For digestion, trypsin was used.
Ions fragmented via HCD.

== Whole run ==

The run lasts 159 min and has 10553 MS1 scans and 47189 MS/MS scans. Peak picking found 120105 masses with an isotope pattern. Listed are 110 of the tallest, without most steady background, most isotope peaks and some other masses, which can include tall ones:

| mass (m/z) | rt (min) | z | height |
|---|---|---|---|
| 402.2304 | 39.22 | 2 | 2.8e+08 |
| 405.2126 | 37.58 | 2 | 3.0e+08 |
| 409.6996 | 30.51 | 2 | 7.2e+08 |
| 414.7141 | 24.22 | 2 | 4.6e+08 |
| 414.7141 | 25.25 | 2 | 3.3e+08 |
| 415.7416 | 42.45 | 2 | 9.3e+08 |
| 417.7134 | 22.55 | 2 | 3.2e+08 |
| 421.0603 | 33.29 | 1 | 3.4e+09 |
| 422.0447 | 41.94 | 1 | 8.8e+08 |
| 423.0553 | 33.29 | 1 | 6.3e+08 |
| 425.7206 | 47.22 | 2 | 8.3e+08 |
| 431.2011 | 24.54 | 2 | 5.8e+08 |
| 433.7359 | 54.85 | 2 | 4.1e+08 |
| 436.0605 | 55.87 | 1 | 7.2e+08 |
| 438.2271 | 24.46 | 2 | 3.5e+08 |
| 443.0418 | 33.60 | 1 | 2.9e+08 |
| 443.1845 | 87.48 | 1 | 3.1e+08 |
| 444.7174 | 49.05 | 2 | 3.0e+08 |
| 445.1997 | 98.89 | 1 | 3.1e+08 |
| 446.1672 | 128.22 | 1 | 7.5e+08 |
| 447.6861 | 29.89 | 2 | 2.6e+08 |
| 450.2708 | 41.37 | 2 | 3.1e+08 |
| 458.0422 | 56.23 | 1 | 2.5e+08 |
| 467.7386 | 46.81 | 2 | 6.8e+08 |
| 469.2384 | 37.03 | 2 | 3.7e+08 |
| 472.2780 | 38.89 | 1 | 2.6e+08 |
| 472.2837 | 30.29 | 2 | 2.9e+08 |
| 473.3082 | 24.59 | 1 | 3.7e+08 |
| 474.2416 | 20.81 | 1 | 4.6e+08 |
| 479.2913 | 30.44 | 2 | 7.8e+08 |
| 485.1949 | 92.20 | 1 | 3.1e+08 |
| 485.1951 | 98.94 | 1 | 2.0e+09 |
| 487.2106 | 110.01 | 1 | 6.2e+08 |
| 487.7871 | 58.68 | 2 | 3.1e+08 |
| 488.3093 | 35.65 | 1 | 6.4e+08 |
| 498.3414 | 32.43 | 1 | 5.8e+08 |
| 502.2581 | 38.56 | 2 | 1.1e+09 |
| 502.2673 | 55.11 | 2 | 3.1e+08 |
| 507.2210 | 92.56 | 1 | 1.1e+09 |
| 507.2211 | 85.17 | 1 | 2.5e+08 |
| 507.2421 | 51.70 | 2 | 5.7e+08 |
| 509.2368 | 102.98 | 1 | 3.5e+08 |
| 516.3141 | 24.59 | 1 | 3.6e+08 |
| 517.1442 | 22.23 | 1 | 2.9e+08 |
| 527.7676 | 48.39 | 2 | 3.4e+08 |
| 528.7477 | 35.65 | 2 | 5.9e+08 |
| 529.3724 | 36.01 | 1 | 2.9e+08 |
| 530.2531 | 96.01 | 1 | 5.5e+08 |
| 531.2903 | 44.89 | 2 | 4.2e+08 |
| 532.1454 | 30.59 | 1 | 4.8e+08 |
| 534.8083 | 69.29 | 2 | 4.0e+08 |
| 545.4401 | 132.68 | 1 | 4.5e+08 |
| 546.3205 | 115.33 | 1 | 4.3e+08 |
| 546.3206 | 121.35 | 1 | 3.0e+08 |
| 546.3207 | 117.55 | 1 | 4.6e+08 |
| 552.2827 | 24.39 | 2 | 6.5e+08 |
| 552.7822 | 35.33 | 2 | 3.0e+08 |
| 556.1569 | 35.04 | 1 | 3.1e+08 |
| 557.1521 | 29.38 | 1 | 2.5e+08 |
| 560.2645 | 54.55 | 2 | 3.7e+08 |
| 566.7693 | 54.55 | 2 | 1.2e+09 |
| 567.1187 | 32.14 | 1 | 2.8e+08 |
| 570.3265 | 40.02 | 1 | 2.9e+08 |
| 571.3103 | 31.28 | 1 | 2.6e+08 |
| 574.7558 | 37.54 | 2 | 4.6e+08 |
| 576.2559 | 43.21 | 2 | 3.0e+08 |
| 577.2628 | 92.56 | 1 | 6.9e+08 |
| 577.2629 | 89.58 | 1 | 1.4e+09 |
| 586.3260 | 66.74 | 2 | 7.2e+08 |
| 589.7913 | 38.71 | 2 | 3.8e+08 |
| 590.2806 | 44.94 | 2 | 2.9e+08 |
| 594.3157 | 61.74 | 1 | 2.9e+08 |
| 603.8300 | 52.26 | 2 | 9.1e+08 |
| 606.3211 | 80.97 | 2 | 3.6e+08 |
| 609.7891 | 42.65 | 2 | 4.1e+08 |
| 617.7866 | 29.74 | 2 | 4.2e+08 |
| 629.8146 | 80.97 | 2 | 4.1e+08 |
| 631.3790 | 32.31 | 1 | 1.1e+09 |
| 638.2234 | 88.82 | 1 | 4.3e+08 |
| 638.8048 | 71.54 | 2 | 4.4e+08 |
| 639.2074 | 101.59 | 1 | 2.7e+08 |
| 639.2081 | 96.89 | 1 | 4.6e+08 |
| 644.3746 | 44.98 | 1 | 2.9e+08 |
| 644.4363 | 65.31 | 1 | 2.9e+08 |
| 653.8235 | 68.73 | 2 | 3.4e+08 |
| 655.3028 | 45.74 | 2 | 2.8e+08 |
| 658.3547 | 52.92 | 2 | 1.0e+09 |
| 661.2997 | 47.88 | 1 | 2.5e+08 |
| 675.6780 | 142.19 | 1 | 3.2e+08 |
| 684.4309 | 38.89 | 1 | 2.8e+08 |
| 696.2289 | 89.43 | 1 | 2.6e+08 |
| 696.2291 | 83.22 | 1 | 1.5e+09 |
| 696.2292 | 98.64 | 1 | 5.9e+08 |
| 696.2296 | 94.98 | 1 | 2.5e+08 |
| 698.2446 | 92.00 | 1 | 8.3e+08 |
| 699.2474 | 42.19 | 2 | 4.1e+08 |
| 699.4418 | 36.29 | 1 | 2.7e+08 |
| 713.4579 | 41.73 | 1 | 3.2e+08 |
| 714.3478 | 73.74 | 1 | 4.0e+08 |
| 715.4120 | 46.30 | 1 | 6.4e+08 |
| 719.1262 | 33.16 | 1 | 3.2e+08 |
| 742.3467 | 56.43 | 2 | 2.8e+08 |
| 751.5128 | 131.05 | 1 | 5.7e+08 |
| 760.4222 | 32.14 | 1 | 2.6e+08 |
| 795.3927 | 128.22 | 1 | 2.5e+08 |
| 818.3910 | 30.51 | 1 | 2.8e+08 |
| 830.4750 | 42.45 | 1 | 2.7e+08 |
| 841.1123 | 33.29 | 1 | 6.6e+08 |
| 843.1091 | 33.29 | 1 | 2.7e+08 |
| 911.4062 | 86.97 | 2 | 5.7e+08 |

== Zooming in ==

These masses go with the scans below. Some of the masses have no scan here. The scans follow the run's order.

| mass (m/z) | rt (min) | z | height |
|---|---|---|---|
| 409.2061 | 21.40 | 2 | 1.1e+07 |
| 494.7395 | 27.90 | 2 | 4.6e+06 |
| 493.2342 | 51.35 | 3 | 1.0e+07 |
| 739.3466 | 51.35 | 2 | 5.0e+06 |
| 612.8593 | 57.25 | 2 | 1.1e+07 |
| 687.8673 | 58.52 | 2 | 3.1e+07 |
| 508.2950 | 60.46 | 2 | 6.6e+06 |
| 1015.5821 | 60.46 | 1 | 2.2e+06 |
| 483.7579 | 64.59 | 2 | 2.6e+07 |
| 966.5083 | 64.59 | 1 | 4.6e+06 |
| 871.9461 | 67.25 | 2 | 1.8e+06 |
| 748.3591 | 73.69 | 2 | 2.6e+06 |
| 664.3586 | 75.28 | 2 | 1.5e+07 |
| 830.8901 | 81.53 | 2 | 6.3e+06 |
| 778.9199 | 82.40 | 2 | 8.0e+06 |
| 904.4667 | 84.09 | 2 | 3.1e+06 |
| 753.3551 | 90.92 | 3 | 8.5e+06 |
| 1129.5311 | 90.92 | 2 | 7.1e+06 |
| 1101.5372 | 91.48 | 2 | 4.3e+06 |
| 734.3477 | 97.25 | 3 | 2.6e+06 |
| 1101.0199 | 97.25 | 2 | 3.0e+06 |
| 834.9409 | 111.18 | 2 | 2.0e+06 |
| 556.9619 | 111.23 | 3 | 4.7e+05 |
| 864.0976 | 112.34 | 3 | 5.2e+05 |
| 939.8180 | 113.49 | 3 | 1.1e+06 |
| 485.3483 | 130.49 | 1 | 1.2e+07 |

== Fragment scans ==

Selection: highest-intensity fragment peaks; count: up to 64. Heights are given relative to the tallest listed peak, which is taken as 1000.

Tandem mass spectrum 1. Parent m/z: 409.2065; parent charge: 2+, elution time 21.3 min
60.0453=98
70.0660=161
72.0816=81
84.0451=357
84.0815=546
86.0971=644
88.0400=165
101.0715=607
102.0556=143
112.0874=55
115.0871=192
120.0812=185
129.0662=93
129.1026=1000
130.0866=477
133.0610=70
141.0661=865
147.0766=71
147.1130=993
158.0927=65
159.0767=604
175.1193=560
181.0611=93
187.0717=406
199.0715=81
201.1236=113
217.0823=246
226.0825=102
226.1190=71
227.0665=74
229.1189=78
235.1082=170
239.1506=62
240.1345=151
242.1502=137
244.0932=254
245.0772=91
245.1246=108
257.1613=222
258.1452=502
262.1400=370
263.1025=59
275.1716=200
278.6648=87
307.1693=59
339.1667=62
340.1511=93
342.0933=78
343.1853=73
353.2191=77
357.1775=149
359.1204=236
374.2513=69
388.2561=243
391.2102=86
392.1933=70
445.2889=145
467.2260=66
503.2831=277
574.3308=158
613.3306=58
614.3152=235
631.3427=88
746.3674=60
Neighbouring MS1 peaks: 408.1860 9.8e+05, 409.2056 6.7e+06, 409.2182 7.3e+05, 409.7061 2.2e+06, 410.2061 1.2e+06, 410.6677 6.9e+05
Ion assignments:
y1 +K 147.1130
y2 +Q 275.1716
y3 +L 388.2561
y4 +D 503.2831
b2 +QD 244.0932
y1-H2O 129.1026
y1-NH3 130.0866
y2-H2O 257.1613
y2-NH3 258.1452
b2-H2O 226.0825
b2-NH3 227.0665
a1 101.0715
internal-DLQ 357.1775
immonium Q-NH3 84.0451
immonium K-NH3 84.0815
immonium L/I 86.0971
immonium D 88.0400
Proposed peptide: QDADLQK
Assignment confidence: very high

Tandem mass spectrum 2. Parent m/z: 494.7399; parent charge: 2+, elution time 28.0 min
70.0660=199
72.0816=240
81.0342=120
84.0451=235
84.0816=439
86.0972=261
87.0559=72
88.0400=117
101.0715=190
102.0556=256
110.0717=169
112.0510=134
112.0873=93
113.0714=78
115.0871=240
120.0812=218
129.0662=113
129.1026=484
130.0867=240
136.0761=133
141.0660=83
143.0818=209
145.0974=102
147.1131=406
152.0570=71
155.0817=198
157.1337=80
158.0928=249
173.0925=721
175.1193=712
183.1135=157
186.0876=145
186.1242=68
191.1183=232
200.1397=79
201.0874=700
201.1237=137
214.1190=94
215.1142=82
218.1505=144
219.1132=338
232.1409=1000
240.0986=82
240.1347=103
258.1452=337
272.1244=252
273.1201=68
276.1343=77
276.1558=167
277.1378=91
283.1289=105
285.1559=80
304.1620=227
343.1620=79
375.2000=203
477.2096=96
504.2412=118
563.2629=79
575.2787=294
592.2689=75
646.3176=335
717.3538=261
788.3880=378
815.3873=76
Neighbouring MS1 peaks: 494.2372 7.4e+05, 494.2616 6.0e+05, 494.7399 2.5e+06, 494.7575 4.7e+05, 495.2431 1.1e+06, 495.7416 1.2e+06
Ion assignments:
y1 +R 175.1193
y2 +E 304.1620
y3 +A 375.2000
y4 +E 504.2412
y5 +A 575.2787
y6 +A 646.3176
y7 +A 717.3538
y8 +A 788.3880
b2 +AE 201.0874
b3 +A 272.1244
b4 +A 343.1620
y1-NH3 158.0928
a2 173.0925
internal-AAA 214.1190
internal-AAAA 285.1559
immonium E-H2O 84.0451
immonium E 102.0556
immonium R-NH3 112.0873
Proposed peptide: AEAAAAEAER
Assignment confidence: very high

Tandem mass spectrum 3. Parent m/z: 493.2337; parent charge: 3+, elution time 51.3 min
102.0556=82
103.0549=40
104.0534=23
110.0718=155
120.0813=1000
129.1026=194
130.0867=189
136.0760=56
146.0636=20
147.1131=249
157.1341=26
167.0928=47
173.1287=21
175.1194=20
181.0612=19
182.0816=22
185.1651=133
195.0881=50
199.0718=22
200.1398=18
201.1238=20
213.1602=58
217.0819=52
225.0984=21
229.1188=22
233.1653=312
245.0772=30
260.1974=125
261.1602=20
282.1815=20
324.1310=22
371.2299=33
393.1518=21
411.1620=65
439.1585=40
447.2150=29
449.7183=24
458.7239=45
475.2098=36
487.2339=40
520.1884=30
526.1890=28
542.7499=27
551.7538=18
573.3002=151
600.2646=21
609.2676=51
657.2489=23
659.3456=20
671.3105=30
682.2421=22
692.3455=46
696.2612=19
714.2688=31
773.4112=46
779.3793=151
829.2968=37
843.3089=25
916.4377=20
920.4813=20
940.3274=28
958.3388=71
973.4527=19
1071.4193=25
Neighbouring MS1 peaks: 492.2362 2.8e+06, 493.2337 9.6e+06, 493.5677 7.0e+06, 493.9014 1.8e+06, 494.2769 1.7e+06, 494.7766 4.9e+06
Ion assignments: nothing assigned
Proposed peptide: unassigned

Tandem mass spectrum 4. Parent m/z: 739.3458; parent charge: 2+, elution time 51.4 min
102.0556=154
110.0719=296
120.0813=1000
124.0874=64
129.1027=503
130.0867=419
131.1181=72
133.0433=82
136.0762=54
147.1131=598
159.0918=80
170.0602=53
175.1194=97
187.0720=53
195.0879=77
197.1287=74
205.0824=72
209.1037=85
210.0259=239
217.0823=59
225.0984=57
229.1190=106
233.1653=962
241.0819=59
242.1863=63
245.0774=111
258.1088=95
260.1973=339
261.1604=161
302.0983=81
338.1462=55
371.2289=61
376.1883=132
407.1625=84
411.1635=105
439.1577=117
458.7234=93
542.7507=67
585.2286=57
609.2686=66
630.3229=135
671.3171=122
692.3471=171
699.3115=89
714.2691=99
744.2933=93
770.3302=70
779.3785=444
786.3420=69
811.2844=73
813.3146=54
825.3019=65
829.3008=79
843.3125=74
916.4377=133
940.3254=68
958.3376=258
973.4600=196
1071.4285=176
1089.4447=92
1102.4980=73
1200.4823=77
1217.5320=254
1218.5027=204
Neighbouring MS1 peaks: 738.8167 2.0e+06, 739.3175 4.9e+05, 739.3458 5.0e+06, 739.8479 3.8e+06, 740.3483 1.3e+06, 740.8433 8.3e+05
Ion assignments: nothing assigned
Proposed peptide: unidentified

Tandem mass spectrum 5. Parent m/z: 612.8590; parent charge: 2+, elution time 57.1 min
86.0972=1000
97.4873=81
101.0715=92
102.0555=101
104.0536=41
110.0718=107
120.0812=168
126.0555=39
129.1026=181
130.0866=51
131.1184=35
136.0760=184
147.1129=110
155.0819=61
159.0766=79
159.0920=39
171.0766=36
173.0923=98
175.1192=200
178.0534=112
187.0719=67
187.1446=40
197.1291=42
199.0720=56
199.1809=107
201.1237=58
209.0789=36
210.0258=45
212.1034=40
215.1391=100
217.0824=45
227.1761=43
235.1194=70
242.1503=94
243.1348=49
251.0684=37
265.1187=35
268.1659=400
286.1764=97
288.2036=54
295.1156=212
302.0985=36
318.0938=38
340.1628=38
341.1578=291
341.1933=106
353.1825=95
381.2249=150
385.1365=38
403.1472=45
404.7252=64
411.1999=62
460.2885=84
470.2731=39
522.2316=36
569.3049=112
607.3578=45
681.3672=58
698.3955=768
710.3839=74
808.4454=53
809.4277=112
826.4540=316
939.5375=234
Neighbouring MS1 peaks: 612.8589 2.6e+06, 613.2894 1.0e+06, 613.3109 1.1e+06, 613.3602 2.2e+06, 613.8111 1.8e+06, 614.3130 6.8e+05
Ion assignments:
y1 +R 175.1192
y2 +I 288.2036
y6 698.3955
y7 +Q 826.4540
y8 +I 939.5375
y8++ 470.2731
b2 +AT 173.0923
b3 +I 286.1764
y6-NH3 681.3672
y7-NH3 809.4277
b2-H2O 155.0819
b3-H2O 268.1659
internal-TI-CO 187.1446
internal-TI-H2O 197.1291
internal-II-CO 199.1809
internal-PN 212.1034
internal-TI 215.1391
internal-II 227.1761
internal-IQ 242.1503
internal-QPN 340.1628
internal-PNQA 411.1999
immonium L/I 86.0972
immonium Q 101.0715
Proposed peptide: ATIIQPNQAIR
Assignment confidence: very high

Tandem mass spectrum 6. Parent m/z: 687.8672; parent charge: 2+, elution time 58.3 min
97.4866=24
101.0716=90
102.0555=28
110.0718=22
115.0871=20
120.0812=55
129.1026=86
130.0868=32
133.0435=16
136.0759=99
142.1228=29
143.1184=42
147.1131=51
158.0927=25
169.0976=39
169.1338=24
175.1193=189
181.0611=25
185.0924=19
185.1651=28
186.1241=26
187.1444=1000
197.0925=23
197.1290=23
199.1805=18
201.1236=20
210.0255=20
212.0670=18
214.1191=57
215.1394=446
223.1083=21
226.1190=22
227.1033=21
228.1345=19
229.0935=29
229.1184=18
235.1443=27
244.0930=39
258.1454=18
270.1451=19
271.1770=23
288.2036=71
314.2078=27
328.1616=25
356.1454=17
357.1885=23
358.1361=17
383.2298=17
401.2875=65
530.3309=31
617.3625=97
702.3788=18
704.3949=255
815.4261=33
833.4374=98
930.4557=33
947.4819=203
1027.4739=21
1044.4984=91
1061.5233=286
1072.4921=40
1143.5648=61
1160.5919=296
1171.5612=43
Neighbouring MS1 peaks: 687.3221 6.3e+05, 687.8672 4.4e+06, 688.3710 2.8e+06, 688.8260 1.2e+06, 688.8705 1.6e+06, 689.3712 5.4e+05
Ion assignments:
y1 +R 175.1193
y2 +I 288.2036
y3 +I 401.2875
y4 +E 530.3309
y5 +S 617.3625
y6 +S 704.3949
y7 +E 833.4374
y8 +N 947.4819
y9 +N 1061.5233
y10 +V 1160.5919
b2 +TL 215.1394
b3 +V 314.2078
y1-NH3 158.0927
y2-NH3 271.1770
y7-H2O 815.4261
y8-NH3 930.4557
y9-NH3 1044.4984
y10-NH3 1143.5648
b2-H2O 197.1290
a2 187.1444
internal-VN-CO 186.1241
internal-VN 214.1191
internal-NN 229.0935
internal-NE 244.0930
internal-VNN 328.1616
internal-NNE 358.1361
immonium E 102.0555
Proposed peptide: TLVNNESSEIIR
Assignment confidence: very high

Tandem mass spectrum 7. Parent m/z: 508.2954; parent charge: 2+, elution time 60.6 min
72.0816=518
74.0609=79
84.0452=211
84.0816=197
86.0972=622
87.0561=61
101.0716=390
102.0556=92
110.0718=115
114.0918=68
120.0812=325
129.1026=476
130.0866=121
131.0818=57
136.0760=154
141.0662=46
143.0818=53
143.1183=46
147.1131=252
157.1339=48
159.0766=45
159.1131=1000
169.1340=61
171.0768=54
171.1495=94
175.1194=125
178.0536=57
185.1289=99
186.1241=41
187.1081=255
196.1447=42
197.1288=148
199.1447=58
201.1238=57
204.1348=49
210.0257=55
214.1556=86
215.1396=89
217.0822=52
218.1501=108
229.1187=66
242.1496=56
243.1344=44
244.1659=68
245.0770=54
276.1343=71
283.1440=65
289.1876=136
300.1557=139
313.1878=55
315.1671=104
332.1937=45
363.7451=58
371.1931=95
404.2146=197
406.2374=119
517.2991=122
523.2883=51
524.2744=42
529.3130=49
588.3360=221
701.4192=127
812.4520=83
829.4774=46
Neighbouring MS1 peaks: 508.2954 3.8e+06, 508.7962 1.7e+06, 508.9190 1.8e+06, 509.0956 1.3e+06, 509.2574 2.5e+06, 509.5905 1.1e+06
Ion assignments:
y1 +K 147.1131
y2 +A 218.1501
y3 +A 289.1876
y4 +D 404.2146
y5 +L 517.2991
y6 +A 588.3360
y7 +L 701.4192
y8 +Q 829.4774
b2 +SV 187.1081
b3 +Q 315.1671
y1-H2O 129.1026
y1-NH3 130.0866
y2-NH3 201.1238
y8-NH3 812.4520
y8-H2O++ 406.2374
a2 159.1131
internal-AA 143.0818
internal-LA-CO 157.1339
internal-LA 185.1289
internal-QL-CO 214.1556
internal-LD 229.1187
internal-QL 242.1496
internal-ALD 300.1557
internal-QLA 313.1878
internal-ALDA 371.1931
immonium V 72.0816
immonium Q-NH3 84.0452
immonium K-NH3 84.0816
immonium L/I 86.0972
immonium Q 101.0716
Proposed peptide: SVQLALDAAK
Assignment confidence: very high

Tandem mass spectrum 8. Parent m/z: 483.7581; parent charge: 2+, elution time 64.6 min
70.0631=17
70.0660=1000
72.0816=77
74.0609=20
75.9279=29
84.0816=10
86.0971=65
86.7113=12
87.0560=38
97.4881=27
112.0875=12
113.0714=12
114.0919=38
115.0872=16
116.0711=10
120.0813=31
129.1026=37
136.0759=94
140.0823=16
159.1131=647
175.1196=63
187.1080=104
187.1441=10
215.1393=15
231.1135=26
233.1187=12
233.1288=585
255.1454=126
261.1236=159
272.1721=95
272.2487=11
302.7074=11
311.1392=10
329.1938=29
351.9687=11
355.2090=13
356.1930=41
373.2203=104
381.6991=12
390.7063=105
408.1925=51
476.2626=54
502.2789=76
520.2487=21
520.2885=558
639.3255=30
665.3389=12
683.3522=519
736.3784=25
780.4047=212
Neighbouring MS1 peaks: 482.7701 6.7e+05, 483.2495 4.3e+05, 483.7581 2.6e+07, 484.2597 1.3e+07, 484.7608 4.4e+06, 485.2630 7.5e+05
Ion assignments:
y1 +R 175.1196
y2 +P 272.1721
y3 +T 373.2203
y4 +F 520.2885
y5 +Y 683.3522
y6 +P 780.4047
y6++ 390.7063
b2 +SV 187.1080
y2-NH3 255.1454
y3-H2O 355.2090
y3-NH3 356.1930
y4-H2O 502.2789
y5-H2O 665.3389
y6-H2O++ 381.6991
a2 159.1131
internal-PY-CO 233.1288
internal-PY 261.1236
internal-YF 311.1392
internal-PYF 408.1925
immonium P 70.0660
immonium V 72.0816
immonium T 74.0609
immonium R-NH3 112.0875
immonium F 120.0813
immonium Y 136.0759
Proposed peptide: SVPYFTPR
Assignment confidence: very high

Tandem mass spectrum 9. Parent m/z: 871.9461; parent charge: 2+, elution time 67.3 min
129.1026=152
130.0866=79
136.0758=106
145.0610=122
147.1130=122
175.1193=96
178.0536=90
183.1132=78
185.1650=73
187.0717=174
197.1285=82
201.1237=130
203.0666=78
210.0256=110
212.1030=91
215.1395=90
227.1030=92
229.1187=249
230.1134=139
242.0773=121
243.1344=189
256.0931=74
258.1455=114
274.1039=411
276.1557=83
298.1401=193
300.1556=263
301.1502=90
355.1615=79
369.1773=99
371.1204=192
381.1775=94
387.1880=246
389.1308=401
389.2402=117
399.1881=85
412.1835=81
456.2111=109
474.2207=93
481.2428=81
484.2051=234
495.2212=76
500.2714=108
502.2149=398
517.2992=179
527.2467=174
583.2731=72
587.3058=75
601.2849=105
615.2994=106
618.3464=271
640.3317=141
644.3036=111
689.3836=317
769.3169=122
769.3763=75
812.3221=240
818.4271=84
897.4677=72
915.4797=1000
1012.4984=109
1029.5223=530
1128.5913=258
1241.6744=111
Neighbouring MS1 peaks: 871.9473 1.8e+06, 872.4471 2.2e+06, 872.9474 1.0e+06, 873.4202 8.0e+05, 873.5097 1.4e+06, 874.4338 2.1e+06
Ion assignments:
y1 +K 147.1130
y2 +E 276.1557
y3 +L 389.2402
y4 +Q 517.2992
y5 +T 618.3464
y6 +A 689.3836
y7 +E 818.4271
y8 +P 915.4797
y9 +N 1029.5223
y10 +V 1128.5913
y11 +L 1241.6744
b2 +ID 229.1187
b5 +SGE 502.2149
b6 +L 615.2994
y1-H2O 129.1026
y1-NH3 130.0866
y2-H2O 258.1455
y4-NH3 500.2714
y8-H2O 897.4677
y9-NH3 1012.4984
b3-H2O 298.1401
b4-H2O 355.1615
b5-H2O 484.2051
a2 201.1237
a5 474.2207
a6 587.3058
internal-SG 145.0610
internal-GE 187.0717
internal-DS 203.0666
internal-NP 212.1030
internal-EL-CO 215.1395
internal-PE 227.1030
internal-TQ 230.1134
internal-EL 243.1344
internal-SGE-H2O 256.0931
internal-SGE 274.1039
internal-GEL 300.1556
internal-ATQ 301.1502
internal-SGEL 387.1880
internal-DSGE 389.1308
internal-PEAT 399.1881
internal-NPEA 412.1835
internal-PEATQ 527.2467
internal-PEATQL 640.3317
Proposed peptide: IDSGELVNPEATQLEK
Assignment confidence: very high

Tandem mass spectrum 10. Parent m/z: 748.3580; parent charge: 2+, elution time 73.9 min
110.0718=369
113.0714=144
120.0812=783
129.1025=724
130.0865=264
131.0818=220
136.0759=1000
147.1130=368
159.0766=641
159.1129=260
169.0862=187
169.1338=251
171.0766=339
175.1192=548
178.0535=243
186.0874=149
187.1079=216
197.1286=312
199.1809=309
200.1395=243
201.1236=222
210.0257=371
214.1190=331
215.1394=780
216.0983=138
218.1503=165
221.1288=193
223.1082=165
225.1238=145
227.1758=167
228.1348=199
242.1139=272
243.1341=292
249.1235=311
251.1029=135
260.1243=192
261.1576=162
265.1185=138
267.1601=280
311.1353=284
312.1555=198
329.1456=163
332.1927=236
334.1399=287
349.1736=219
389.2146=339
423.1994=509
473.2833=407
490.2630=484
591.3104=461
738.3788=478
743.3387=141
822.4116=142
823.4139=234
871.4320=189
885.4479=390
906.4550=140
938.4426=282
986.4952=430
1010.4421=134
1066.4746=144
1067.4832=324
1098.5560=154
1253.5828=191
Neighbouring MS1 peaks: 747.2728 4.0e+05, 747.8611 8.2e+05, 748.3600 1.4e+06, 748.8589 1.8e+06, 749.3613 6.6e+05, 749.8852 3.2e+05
Ion assignments:
y1 +K 147.1130
y2 +A 218.1503
y3 +N 332.1927
y4 +G 389.2146
y5 +T 490.2630
y6 +T 591.3104
y7 +F 738.3788
y8 +F 885.4479
y9 +T 986.4952
b2 +TG 159.0766
b3 +T 260.1243
y1-H2O 129.1025
y1-NH3 130.0865
y2-H2O 200.1395
y2-NH3 201.1236
b3-H2O 242.1139
b4-H2O 329.1456
a2 131.0818
immonium F 120.0812
immonium Y 136.0759
Proposed peptide: TGTSYTFFTTGNAK
Assignment confidence: very high

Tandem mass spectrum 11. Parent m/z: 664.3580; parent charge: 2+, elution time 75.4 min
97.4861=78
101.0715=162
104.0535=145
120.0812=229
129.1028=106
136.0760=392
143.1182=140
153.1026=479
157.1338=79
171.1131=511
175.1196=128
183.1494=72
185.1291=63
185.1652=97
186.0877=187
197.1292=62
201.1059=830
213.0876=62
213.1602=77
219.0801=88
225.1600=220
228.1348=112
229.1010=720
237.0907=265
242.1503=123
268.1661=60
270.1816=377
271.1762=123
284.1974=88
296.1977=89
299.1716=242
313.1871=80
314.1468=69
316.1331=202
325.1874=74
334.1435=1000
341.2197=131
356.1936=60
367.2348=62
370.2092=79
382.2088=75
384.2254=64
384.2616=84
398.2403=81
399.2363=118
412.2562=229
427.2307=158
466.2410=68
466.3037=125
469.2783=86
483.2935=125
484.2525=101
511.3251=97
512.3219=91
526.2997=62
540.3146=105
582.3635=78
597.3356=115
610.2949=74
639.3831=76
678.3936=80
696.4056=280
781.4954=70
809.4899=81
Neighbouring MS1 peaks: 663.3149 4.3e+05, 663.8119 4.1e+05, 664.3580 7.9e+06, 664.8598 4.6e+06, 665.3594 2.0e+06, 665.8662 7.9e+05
Ion assignments:
y2 +MS 237.0907
y3 +P 334.1435
b2 +VA 171.1131
b3 +V 270.1816
b6 +LGA 511.3251
b7 +A 582.3635
b8 +G 639.3831
b9 +G 696.4056
b10 +I 809.4899
y2-H2O 219.0801
y3-H2O 316.1331
b2-H2O 153.1026
b9-H2O 678.3936
a2 143.1182
a10 781.4954
internal-AGG 186.0877
internal-GGI 228.1348
internal-LGA 242.1503
internal-AVL 284.1974
internal-IGQ 299.1716
internal-LGAA 313.1871
internal-AVLG 341.2197
internal-GIGQ 356.1936
immonium Q 101.0715
immonium M 104.0535
Proposed peptide: VAVLGAAGGIGQPMS
Assignment confidence: very high

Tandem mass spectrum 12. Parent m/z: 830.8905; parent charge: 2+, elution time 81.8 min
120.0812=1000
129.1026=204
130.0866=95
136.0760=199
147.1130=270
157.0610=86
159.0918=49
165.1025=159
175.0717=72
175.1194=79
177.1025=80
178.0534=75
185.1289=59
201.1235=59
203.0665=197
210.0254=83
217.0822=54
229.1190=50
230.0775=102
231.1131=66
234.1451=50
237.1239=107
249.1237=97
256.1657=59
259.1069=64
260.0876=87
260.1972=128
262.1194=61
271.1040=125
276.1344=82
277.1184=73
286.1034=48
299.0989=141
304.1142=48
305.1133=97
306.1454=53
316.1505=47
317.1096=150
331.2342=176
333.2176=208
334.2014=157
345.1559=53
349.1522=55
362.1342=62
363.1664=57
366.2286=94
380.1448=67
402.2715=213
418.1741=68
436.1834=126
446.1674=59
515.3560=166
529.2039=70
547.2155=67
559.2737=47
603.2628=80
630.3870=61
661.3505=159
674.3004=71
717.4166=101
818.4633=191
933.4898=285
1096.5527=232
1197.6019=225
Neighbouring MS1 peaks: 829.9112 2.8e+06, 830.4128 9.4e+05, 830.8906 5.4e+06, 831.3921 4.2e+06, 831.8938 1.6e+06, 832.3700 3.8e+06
Ion assignments:
y1 +K 147.1130
y2 +I 260.1972
y3 +A 331.2342
y4 +A 402.2715
y5 +L 515.3560
y6 +D 630.3870
y7 +S 717.4166
y8 +T 818.4633
y9 +D 933.4898
y10 +Y 1096.5527
y11 +T 1197.6019
b2 +SD 203.0665
b3 +G 260.0876
b4 +G 317.1096
y1-H2O 129.1026
y1-NH3 130.0866
b4-H2O 299.0989
b5-H2O 446.1674
b6-H2O 547.2155
a2 175.0717
internal-LA 185.1289
internal-DL-CO 201.1235
internal-DT 217.0822
internal-DL 229.1190
internal-DGG 230.0775
internal-FT-H2O 231.1131
internal-FT 249.1237
internal-LAA 256.1657
internal-GGF 262.1194
internal-DTS-H2O 286.1034
internal-DTS 304.1142
internal-GFT 306.1454
internal-SDL 316.1505
internal-TYD-H2O 362.1342
internal-GGFT 363.1664
internal-TYD 380.1448
immonium F 120.0812
immonium Y 136.0760
Proposed peptide: SDGGFTYDTSDLAAIK
Assignment confidence: very high

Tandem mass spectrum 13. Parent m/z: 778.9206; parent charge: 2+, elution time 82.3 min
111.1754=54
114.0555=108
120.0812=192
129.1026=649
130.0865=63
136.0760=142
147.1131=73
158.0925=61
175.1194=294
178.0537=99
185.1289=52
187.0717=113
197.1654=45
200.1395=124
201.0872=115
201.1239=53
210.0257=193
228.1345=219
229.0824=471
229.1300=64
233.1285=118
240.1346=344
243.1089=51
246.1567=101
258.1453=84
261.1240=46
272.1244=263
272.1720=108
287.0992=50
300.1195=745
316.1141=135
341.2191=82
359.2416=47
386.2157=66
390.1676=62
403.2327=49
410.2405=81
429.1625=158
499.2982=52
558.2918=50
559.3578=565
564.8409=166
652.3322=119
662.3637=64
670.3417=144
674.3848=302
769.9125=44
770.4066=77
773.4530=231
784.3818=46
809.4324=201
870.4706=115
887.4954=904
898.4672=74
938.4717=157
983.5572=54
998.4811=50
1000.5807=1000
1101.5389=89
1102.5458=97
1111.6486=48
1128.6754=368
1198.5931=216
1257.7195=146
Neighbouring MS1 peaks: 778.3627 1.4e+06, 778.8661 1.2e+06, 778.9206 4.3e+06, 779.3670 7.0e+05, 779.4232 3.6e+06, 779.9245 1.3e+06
Ion assignments:
y1 +R 175.1194
y2 +A 246.1567
y3 +I 359.2416
y5 +SI 559.3578
y6 +D 674.3848
y7 +V 773.4530
y8 +N 887.4954
y9 +L 1000.5807
y10 +K 1128.6754
y10++ 564.8409
y11 +E 1257.7195
b1 +(ac)-A 114.0555
b2 +D 229.0824
b3 +A 300.1195
b4 +E 429.1625
b6 +KL 670.3417
b7 +N 784.3818
b9 +VD 998.4811
b11 +SI 1198.5931
y1-NH3 158.0925
y2-NH3 229.1300
y8-NH3 870.4706
y9-NH3 983.5572
y10-NH3 1111.6486
b6-H2O 652.3322
a2 201.0872
a3 272.1244
precursor-H2O++ 769.9125
precursor-NH3++ 770.4066
internal-IA 185.1289
internal-DA 187.0717
internal-LN-CO 200.1395
internal-SI 201.1239
internal-LN 228.1345
internal-EK-H2O 240.1346
internal-EK 258.1453
internal-DAE 316.1141
Proposed peptide: (ac)-ADAEKLNVDSIIAR
Assignment confidence: very high

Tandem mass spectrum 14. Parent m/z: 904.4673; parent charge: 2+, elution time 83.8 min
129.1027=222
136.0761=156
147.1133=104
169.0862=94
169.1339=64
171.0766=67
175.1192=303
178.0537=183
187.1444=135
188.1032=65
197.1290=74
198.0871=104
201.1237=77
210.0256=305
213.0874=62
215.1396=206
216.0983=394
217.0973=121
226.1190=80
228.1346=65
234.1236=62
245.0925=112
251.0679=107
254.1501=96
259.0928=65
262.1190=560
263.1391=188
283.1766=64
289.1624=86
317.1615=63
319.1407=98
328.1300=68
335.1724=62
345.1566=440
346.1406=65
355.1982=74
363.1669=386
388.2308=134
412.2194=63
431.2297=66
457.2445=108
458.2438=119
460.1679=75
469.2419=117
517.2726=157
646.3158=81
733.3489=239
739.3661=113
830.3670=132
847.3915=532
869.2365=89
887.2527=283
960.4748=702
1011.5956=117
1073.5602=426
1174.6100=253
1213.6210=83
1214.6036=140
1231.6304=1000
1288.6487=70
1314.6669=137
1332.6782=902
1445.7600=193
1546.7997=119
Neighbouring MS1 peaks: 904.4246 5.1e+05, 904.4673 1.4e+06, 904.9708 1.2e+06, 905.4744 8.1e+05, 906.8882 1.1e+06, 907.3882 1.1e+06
Ion assignments:
y1 +R 175.1192
y2 +N 289.1624
y3 +V 388.2308
y4 +E 517.2726
y10 1174.6100
y11 +G 1231.6304
y12 +T 1332.6782
y13 +L 1445.7600
y14 +T 1546.7997
b2 +FN 262.1190
b3 +T 363.1669
y8-H2O++ 457.2445
y11-H2O 1213.6210
y11-NH3 1214.6036
y12-H2O 1314.6669
b2-NH3 245.0925
b3-H2O 345.1566
b3-NH3 346.1406
b4-H2O 458.2438
a2 234.1236
a3 335.1724
internal-TL-CO 187.1444
internal-NT-CO 188.1032
internal-TL-H2O 197.1290
internal-NT-H2O 198.0871
internal-LS 201.1237
internal-TL 215.1396
internal-NT 216.0983
Proposed peptide: FNTLTGSRLSE(me)AEVNR
Assignment confidence: low
Other possibilities: FNTLTGSR(me)LSEAEVNR (very low)
These differ only in where the modification sits.

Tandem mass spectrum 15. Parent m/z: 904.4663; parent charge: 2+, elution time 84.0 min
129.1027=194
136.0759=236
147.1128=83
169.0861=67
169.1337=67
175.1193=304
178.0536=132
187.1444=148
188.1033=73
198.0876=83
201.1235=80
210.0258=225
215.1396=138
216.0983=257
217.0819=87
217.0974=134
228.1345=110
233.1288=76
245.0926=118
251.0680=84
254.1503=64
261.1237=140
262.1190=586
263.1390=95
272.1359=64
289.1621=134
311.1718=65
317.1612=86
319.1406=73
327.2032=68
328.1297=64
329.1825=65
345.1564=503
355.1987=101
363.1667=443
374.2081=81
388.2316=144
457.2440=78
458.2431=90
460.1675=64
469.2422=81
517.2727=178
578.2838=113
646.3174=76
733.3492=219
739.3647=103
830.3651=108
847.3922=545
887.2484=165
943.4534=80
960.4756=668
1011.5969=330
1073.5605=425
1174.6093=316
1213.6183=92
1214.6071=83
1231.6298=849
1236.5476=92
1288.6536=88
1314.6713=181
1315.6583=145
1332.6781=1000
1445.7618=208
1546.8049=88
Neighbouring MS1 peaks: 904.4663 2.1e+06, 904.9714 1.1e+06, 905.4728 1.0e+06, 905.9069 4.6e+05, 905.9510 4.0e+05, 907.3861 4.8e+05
Ion assignments:
y1 +R 175.1193
y2 +N 289.1621
y3 +V 388.2316
y4 +E 517.2727
y10 1174.6093
y11 +G 1231.6298
y12 +T 1332.6781
y13 +L 1445.7618
y14 +T 1546.8049
b2 +FN 262.1190
b3 +T 363.1667
y2-NH3 272.1359
y8-H2O++ 457.2440
y11-H2O 1213.6183
y11-NH3 1214.6071
y12-H2O 1314.6713
y12-NH3 1315.6583
b2-NH3 245.0926
b3-H2O 345.1564
b4-H2O 458.2431
internal-TL-CO 187.1444
internal-NT-CO 188.1033
internal-NT-H2O 198.0876
internal-LS 201.1235
internal-TL 215.1396
internal-NT 216.0983
internal-NTL-H2O 311.1718
internal-NTL 329.1825
Proposed peptide: FNTLTGSRLSE(me)AEVNR
Assignment confidence: low
Other possibilities: FNTLTGSR(me)LSEAEVNR (very low)
These differ only in where the modification sits.

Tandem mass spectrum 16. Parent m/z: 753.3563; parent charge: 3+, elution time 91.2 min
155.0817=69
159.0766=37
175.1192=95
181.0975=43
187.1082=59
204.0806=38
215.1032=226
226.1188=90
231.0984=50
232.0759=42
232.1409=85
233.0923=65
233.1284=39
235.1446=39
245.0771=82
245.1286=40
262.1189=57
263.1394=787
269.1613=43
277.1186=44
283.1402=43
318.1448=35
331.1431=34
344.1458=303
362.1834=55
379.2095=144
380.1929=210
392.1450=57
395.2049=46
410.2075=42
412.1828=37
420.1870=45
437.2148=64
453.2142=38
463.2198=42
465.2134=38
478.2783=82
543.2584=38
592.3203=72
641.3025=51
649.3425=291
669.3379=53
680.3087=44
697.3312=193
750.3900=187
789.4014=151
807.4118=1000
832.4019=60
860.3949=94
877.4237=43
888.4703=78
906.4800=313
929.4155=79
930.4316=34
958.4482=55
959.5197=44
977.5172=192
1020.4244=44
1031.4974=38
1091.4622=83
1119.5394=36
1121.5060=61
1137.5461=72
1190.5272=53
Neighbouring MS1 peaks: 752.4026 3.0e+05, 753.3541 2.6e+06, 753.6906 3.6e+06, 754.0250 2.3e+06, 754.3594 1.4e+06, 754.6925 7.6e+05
Ion assignments:
y1 +R 175.1192
y2 +G 232.1409
y3 +F 379.2095
y4 +V 478.2783
y5 +N 592.3203
y6 +G 649.3425
y7 +T 750.3900
y8 +G 807.4118
y9 +V 906.4800
y10 +A 977.5172
y11 +C(cam) 1137.5461
b3 +GGF 262.1189
b7 641.3025
b10 +GPY 958.4482
b11 +Y 1121.5060
y3-NH3 362.1834
y8-H2O 789.4014
y8-H2O++ 395.2049
y9-H2O 888.4703
y11-H2O 1119.5394
internal-PG 155.0817
internal-GT 159.0766
internal-C(cam)A-CO 204.0806
internal-PQ 226.1188
internal-C(cam)A 232.0759
internal-FP 245.1286
internal-GPQ 283.1402
internal-GPY 318.1448
internal-C(cam)AV 331.1431
internal-PGPQ 380.1929
internal-PGPQG 437.2148
internal-PQGPY 543.2584
Proposed peptide: GGFPGPQGPYYC(cam)AVGTGNVFGR
Assignment confidence: very high

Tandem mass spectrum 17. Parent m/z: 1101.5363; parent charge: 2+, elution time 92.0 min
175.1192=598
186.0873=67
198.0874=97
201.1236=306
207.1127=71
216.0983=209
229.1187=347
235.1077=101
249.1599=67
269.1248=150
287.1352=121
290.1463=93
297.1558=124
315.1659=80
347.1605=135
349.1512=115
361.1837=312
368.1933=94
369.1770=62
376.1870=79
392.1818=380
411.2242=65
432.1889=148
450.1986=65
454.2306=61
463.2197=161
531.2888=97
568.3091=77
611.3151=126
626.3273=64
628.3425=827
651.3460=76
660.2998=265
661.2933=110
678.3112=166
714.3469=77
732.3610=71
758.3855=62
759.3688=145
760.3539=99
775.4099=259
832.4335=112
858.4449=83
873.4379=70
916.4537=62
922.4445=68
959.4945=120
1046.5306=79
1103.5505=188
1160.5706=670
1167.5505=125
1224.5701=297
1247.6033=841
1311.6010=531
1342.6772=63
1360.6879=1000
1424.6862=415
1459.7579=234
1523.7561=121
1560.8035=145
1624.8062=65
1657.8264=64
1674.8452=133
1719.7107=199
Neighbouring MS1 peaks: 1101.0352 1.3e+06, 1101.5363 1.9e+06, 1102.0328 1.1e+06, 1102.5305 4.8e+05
Ion assignments:
y1 +R 175.1192
y2 +D 290.1463
y3 +A 361.1837
y5 +GI 531.2888
y6 +P 628.3425
y7 +F 775.4099
y8 +M(ox) 922.4445
y11 +GST 1167.5505
y12 +G 1224.5701
y13 +S 1311.6010
y14 +L 1424.6862
y15 +V 1523.7561
y16 +T 1624.8062
b2 +DL 229.1187
b3 +Y 392.1818
b4 +A 463.2197
b6 +NT 678.3112
y6-NH3 611.3151
y7-NH3 758.3855
y8-CH4SO 858.4449
y9-CH4SO 959.4945
y10-CH4SO 1046.5306
y11-CH4SO 1103.5505
y13-CH4SO 1247.6033
y14-CH4SO 1360.6879
y15-CH4SO 1459.7579
y16-CH4SO 1560.8035
y17-CH4SO 1674.8452
b6-H2O 660.2998
b7-H2O 759.3688
b7-NH3 760.3539
b8-NH3 873.4379
b12-H2O 1160.5706
a2 201.1236
internal-AN 186.0873
internal-NT-H2O 198.0874
internal-YA-CO 207.1127
internal-NT 216.0983
internal-YA 235.1077
internal-ANT-H2O 269.1248
internal-ANT 287.1352
internal-NTV-H2O 297.1558
internal-NTV 315.1659
internal-YAN 349.1512
internal-YANT 450.1986
internal-PGIAD 454.2306
Proposed peptide: DLYANTVLSGGSTM(ox)FPGIADR selected as M+1
Assignment confidence: high

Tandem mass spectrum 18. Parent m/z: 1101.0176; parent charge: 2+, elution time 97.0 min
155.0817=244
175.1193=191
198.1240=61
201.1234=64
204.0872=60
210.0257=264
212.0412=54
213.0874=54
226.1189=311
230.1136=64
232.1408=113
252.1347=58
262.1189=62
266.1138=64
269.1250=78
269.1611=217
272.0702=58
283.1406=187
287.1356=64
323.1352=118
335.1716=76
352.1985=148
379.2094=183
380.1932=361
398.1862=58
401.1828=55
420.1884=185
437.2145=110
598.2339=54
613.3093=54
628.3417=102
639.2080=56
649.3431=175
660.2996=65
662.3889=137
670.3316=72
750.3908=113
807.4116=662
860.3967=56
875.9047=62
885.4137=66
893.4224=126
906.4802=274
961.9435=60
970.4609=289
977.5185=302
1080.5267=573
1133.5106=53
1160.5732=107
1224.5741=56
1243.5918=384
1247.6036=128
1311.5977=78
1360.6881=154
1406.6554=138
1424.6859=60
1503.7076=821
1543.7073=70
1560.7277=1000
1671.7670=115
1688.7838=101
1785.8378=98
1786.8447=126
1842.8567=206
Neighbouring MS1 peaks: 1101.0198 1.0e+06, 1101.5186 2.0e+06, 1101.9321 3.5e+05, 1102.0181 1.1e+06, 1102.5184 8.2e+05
Against scan 16, this peptide measures about 57.03 Da lighter. The peaks in common include that scan's y1, y2, y3, y6, y7, y8, y9 and y10. Moved by the same mass: that scan's y11 to 1080.5267.
Ion assignments:
y1 +R 175.1193
y2 +G 232.1408
y3 +F 379.2094
y6 +GNV 649.3431
y7 +T 750.3908
y8 +G 807.4116
y9 +V 906.4802
y10 +A 977.5185
y11 +C 1080.5267
y12 +Y 1243.5918
y13 +Y 1406.6554
y14 +P 1503.7076
y15 +G 1560.7277
y16 +Q 1688.7838
y17 +P 1785.8378
y17++ 893.4224
y18 +G 1842.8567
y19++ +P 970.4609
b3 +GGF 262.1189
y15-NH3 1543.7073
y16-NH3 1671.7670
y19-NH3++ 961.9435
b5-H2O 398.1862
internal-PG 155.0817
internal-PQ-CO 198.1240
internal-PQ 226.1189
internal-PGP 252.1347
internal-GPQ 283.1406
internal-PGPQ 380.1932
internal-PGPQG 437.2145
internal-PYYCA 598.2339
y17 13C 1786.8447
Proposed peptide: GGFPGPQGPYYCAVGTGNVFGR
Assignment confidence: very high

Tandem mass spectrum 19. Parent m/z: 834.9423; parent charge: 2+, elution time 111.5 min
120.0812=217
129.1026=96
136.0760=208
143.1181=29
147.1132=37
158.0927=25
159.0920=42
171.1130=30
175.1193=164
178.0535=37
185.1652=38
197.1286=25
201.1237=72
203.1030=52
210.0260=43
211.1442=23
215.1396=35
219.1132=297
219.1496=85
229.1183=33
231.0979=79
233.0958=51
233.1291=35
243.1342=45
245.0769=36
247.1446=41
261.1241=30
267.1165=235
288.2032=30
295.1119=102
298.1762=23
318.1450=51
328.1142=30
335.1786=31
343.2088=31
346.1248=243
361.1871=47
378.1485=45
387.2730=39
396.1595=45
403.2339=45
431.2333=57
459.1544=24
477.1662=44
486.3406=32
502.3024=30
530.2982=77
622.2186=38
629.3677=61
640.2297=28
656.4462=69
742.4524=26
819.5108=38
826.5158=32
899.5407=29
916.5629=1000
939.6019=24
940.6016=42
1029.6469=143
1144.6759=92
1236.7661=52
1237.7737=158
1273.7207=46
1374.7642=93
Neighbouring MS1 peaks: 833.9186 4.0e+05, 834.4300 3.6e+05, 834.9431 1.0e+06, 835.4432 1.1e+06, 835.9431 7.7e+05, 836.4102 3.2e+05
Ion assignments:
y1 +R 175.1193
y2 +I 288.2032
y3 +V 387.2730
y4 +V 486.3406
y6 +GL 656.4462
y7 +Y 819.5108
y8 +P 916.5629
y9 +I 1029.6469
y10 +D 1144.6759
y11 +E 1273.7207
y12 +T 1374.7642
b2 +YM 295.1119
b3 +T 396.1595
b5 +ED 640.2297
y1-NH3 158.0927
y8-NH3 899.5407
b3-H2O 378.1485
b5-H2O 622.2186
a2 267.1165
internal-GL-CO 143.1181
internal-GL 171.1130
internal-DI-CO 201.1237
internal-TE-CO 203.1030
internal-IP 211.1442
internal-DI 229.1183
internal-TE 231.0979
internal-MT 233.0958
internal-PY-CO 233.1291
internal-ED 245.0769
internal-PY 261.1241
internal-PYG 318.1450
internal-TED-H2O 328.1142
internal-TED 346.1248
internal-IPYG 431.2333
internal-MTED 477.1662
internal-PYGLV 530.2982
internal-PYGLVV 629.3677
immonium Y 136.0760
Proposed peptide: YMTEDIPYGLVVIR
Assignment confidence: very high

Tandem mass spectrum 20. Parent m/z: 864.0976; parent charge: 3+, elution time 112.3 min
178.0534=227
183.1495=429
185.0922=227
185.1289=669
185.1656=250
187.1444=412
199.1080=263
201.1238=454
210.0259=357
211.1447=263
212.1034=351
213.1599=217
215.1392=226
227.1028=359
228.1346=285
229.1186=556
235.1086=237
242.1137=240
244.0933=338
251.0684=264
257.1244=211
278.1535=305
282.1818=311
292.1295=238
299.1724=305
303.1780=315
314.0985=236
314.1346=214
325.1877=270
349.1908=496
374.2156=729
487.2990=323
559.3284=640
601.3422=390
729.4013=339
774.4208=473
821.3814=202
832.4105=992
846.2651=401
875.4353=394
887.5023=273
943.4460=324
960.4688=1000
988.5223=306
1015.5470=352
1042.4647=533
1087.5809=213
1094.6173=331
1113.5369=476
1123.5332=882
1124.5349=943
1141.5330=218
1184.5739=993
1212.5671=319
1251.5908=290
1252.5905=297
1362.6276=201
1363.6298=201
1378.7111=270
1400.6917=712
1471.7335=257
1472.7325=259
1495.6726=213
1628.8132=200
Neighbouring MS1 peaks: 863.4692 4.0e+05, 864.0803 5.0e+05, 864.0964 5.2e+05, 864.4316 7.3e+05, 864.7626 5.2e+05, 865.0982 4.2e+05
Ion assignments:
y2 +MK 278.1535
y3 +A 349.1908
y5 +PI 559.3284
y7 +TN 774.4208
y8 +L 887.5023
y13 1378.7111
b2 +AI 185.1289
b3 +N 299.1724
b10 1042.4647
b11 +V 1141.5330
b12 +A 1212.5671
a11 1113.5369
a12 1184.5739
internal-GVA 228.1346
internal-PGS 242.1137
internal-PIA 282.1818
internal-SGF 292.1295
internal-INP 325.1877
Proposed peptide: AINPESGFFGVAPGSSYLTNPIAMK, carrying a sodium ion in place of a proton (+21.982 Da) at an undetermined site
Assignment confidence: low

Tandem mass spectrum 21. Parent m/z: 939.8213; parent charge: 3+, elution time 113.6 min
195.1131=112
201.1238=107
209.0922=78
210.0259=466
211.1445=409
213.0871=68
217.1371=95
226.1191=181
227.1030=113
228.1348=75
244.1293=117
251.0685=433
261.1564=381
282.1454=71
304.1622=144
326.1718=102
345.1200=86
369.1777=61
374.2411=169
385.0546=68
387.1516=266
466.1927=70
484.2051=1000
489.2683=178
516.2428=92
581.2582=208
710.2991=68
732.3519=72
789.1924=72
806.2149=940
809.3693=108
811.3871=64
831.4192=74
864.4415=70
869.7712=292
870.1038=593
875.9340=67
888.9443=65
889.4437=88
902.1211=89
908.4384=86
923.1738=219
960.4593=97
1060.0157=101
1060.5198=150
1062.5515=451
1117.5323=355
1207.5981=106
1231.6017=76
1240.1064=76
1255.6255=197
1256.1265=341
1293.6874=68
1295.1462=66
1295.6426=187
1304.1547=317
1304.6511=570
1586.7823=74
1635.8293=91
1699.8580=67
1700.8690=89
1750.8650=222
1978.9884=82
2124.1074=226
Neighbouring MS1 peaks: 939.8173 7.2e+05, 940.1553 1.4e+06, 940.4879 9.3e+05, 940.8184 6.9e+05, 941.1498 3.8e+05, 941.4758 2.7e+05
Ion assignments:
y2 +NK 261.1564
y3 +I 374.2411
y4 +D 489.2683
y13 1586.7823
y14 +L 1699.8580
y18 2124.1074
y18++ 1062.5515
y22++ 1255.6255
y23++ +P 1304.1547
y23+++ 869.7712
y24+++ +P 902.1211
b2 +LP 211.1445
y2-NH3 244.1293
y23-H2O++ 1295.1462
y23-NH3++ 1295.6426
internal-PPS 282.1454
internal-PEV 326.1718
internal-PPSS 369.1777
internal-PSSD 387.1516
internal-PPSSD 484.2051
internal-PPPSSD 581.2582
y23+++ 13C 870.1038
y22++ 13C 1256.1265
y23++ 13C 1304.6511
y14 13C 1700.8690
Proposed peptide: LPPPSSDPEVVLN(deam)LNRDEVQQDINK
Assignment confidence: very low
Other possibilities: LPPPSSDPEVVLNLN(deam)RDEVQQDINK (very low); LPPPSSDPEVVLNLNRDEVQQ(deam)DINK (very low); LPPPSSDPEVVLNLNRDEVQ(deam)QDINK (very low)
These differ only in where the modification sits.

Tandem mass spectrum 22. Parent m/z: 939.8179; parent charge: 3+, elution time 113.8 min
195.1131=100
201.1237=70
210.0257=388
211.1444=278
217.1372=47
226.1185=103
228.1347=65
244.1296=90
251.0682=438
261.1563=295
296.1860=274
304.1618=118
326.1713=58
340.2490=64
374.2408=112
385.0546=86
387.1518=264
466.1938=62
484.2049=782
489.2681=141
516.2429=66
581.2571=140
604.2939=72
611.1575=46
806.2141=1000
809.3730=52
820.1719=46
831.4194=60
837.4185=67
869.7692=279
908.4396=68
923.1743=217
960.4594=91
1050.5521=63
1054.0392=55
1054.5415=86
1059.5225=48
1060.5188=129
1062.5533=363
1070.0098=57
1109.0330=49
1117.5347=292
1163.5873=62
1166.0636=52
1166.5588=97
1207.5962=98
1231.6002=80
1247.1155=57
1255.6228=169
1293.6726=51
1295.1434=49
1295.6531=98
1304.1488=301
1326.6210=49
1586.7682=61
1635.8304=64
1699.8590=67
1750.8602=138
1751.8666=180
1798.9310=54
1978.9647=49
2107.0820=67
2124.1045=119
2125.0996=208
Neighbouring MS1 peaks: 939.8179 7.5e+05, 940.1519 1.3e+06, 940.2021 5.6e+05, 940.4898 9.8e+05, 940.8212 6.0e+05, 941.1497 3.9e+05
Ion assignments:
y2 +NK 261.1563
y3 +I 374.2408
y4 +D 489.2681
y13 1586.7682
y14 +L 1699.8590
y15 +V 1798.9310
y18 +PEV 2124.1045
y18++ 1062.5533
y20++ +SD 1163.5873
y22++ +PS 1255.6228
y22+++ 837.4185
y23++ +P 1304.1488
y23+++ 869.7692
b2 +LP 211.1444
y2-NH3 244.1296
y18-NH3 2107.0820
y18-NH3++ 1054.0392
y22-NH3++ 1247.1155
y23-H2O++ 1295.1434
internal-PEV 326.1713
internal-PSSD 387.1518
internal-PPSSD 484.2049
internal-PPPSSD 581.2571
y18-NH3++ 13C 1054.5415
y23-H2O++ 13C 1295.6531
y18 13C 2125.0996
Proposed peptide: LPPPSSDPEVVLN(deam)LNRDEVQQDINK
Assignment confidence: very low
Other possibilities: LPPPSSDPEVVLNLN(deam)RDEVQQDINK (very low); LPPPSSDPEVVLNLNRDEVQQ(deam)DINK (very low); LPPPSSDPEVVLNLNRDEVQ(deam)QDINK (very low)
These differ only in where the modification sits.

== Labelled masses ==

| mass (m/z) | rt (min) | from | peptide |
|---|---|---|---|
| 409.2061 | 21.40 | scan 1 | QDADLQK |
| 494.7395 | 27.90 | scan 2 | AEAAAAEAER |
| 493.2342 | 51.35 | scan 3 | unassigned |
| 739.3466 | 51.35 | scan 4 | unassigned |
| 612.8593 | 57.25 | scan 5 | ATIIQPNQAIR |
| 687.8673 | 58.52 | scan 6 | TLVNNESSEIIR |
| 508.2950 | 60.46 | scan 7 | SVQLALDAAK |
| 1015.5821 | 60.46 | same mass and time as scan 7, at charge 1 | SVQLALDAAK |
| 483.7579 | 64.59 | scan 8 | SVPYFTPR |
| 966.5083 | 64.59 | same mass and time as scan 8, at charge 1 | SVPYFTPR |
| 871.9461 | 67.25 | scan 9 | IDSGELVNPEATQLEK |
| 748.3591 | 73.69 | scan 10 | TGTSYTFFTTGNAK |
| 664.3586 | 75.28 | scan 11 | VAVLGAAGGIGQPMS |
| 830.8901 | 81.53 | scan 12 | SDGGFTYDTSDLAAIK |
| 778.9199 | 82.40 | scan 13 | (ac)-ADAEKLNVDSIIAR |
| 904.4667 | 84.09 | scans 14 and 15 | FNTLTGSRLSE(me)AEVNR (uncertain) |
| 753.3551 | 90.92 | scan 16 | GGFPGPQGPYYC(cam)AVGTGNVFGR |
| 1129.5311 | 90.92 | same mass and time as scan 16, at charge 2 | GGFPGPQGPYYC(cam)AVGTGNVFGR |
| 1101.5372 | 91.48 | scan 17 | DLYANTVLSGGSTM(ox)FPGIADR selected as M+1 |
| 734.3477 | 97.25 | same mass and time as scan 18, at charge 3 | GGFPGPQGPYYCAVGTGNVFGR |
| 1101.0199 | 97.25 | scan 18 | GGFPGPQGPYYCAVGTGNVFGR |
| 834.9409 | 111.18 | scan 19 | YMTEDIPYGLVVIR |
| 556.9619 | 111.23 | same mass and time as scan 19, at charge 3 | YMTEDIPYGLVVIR |
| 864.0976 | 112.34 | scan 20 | AINPESGFFGVAPGSSYLTNPIAMK + a sodium ion in place of a proton (+21.982 Da) (site open) (only a guess) |
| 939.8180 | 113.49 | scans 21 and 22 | LPPPSSDPEVVLN(deam)LNRDEVQQDINK (site uncertain) |
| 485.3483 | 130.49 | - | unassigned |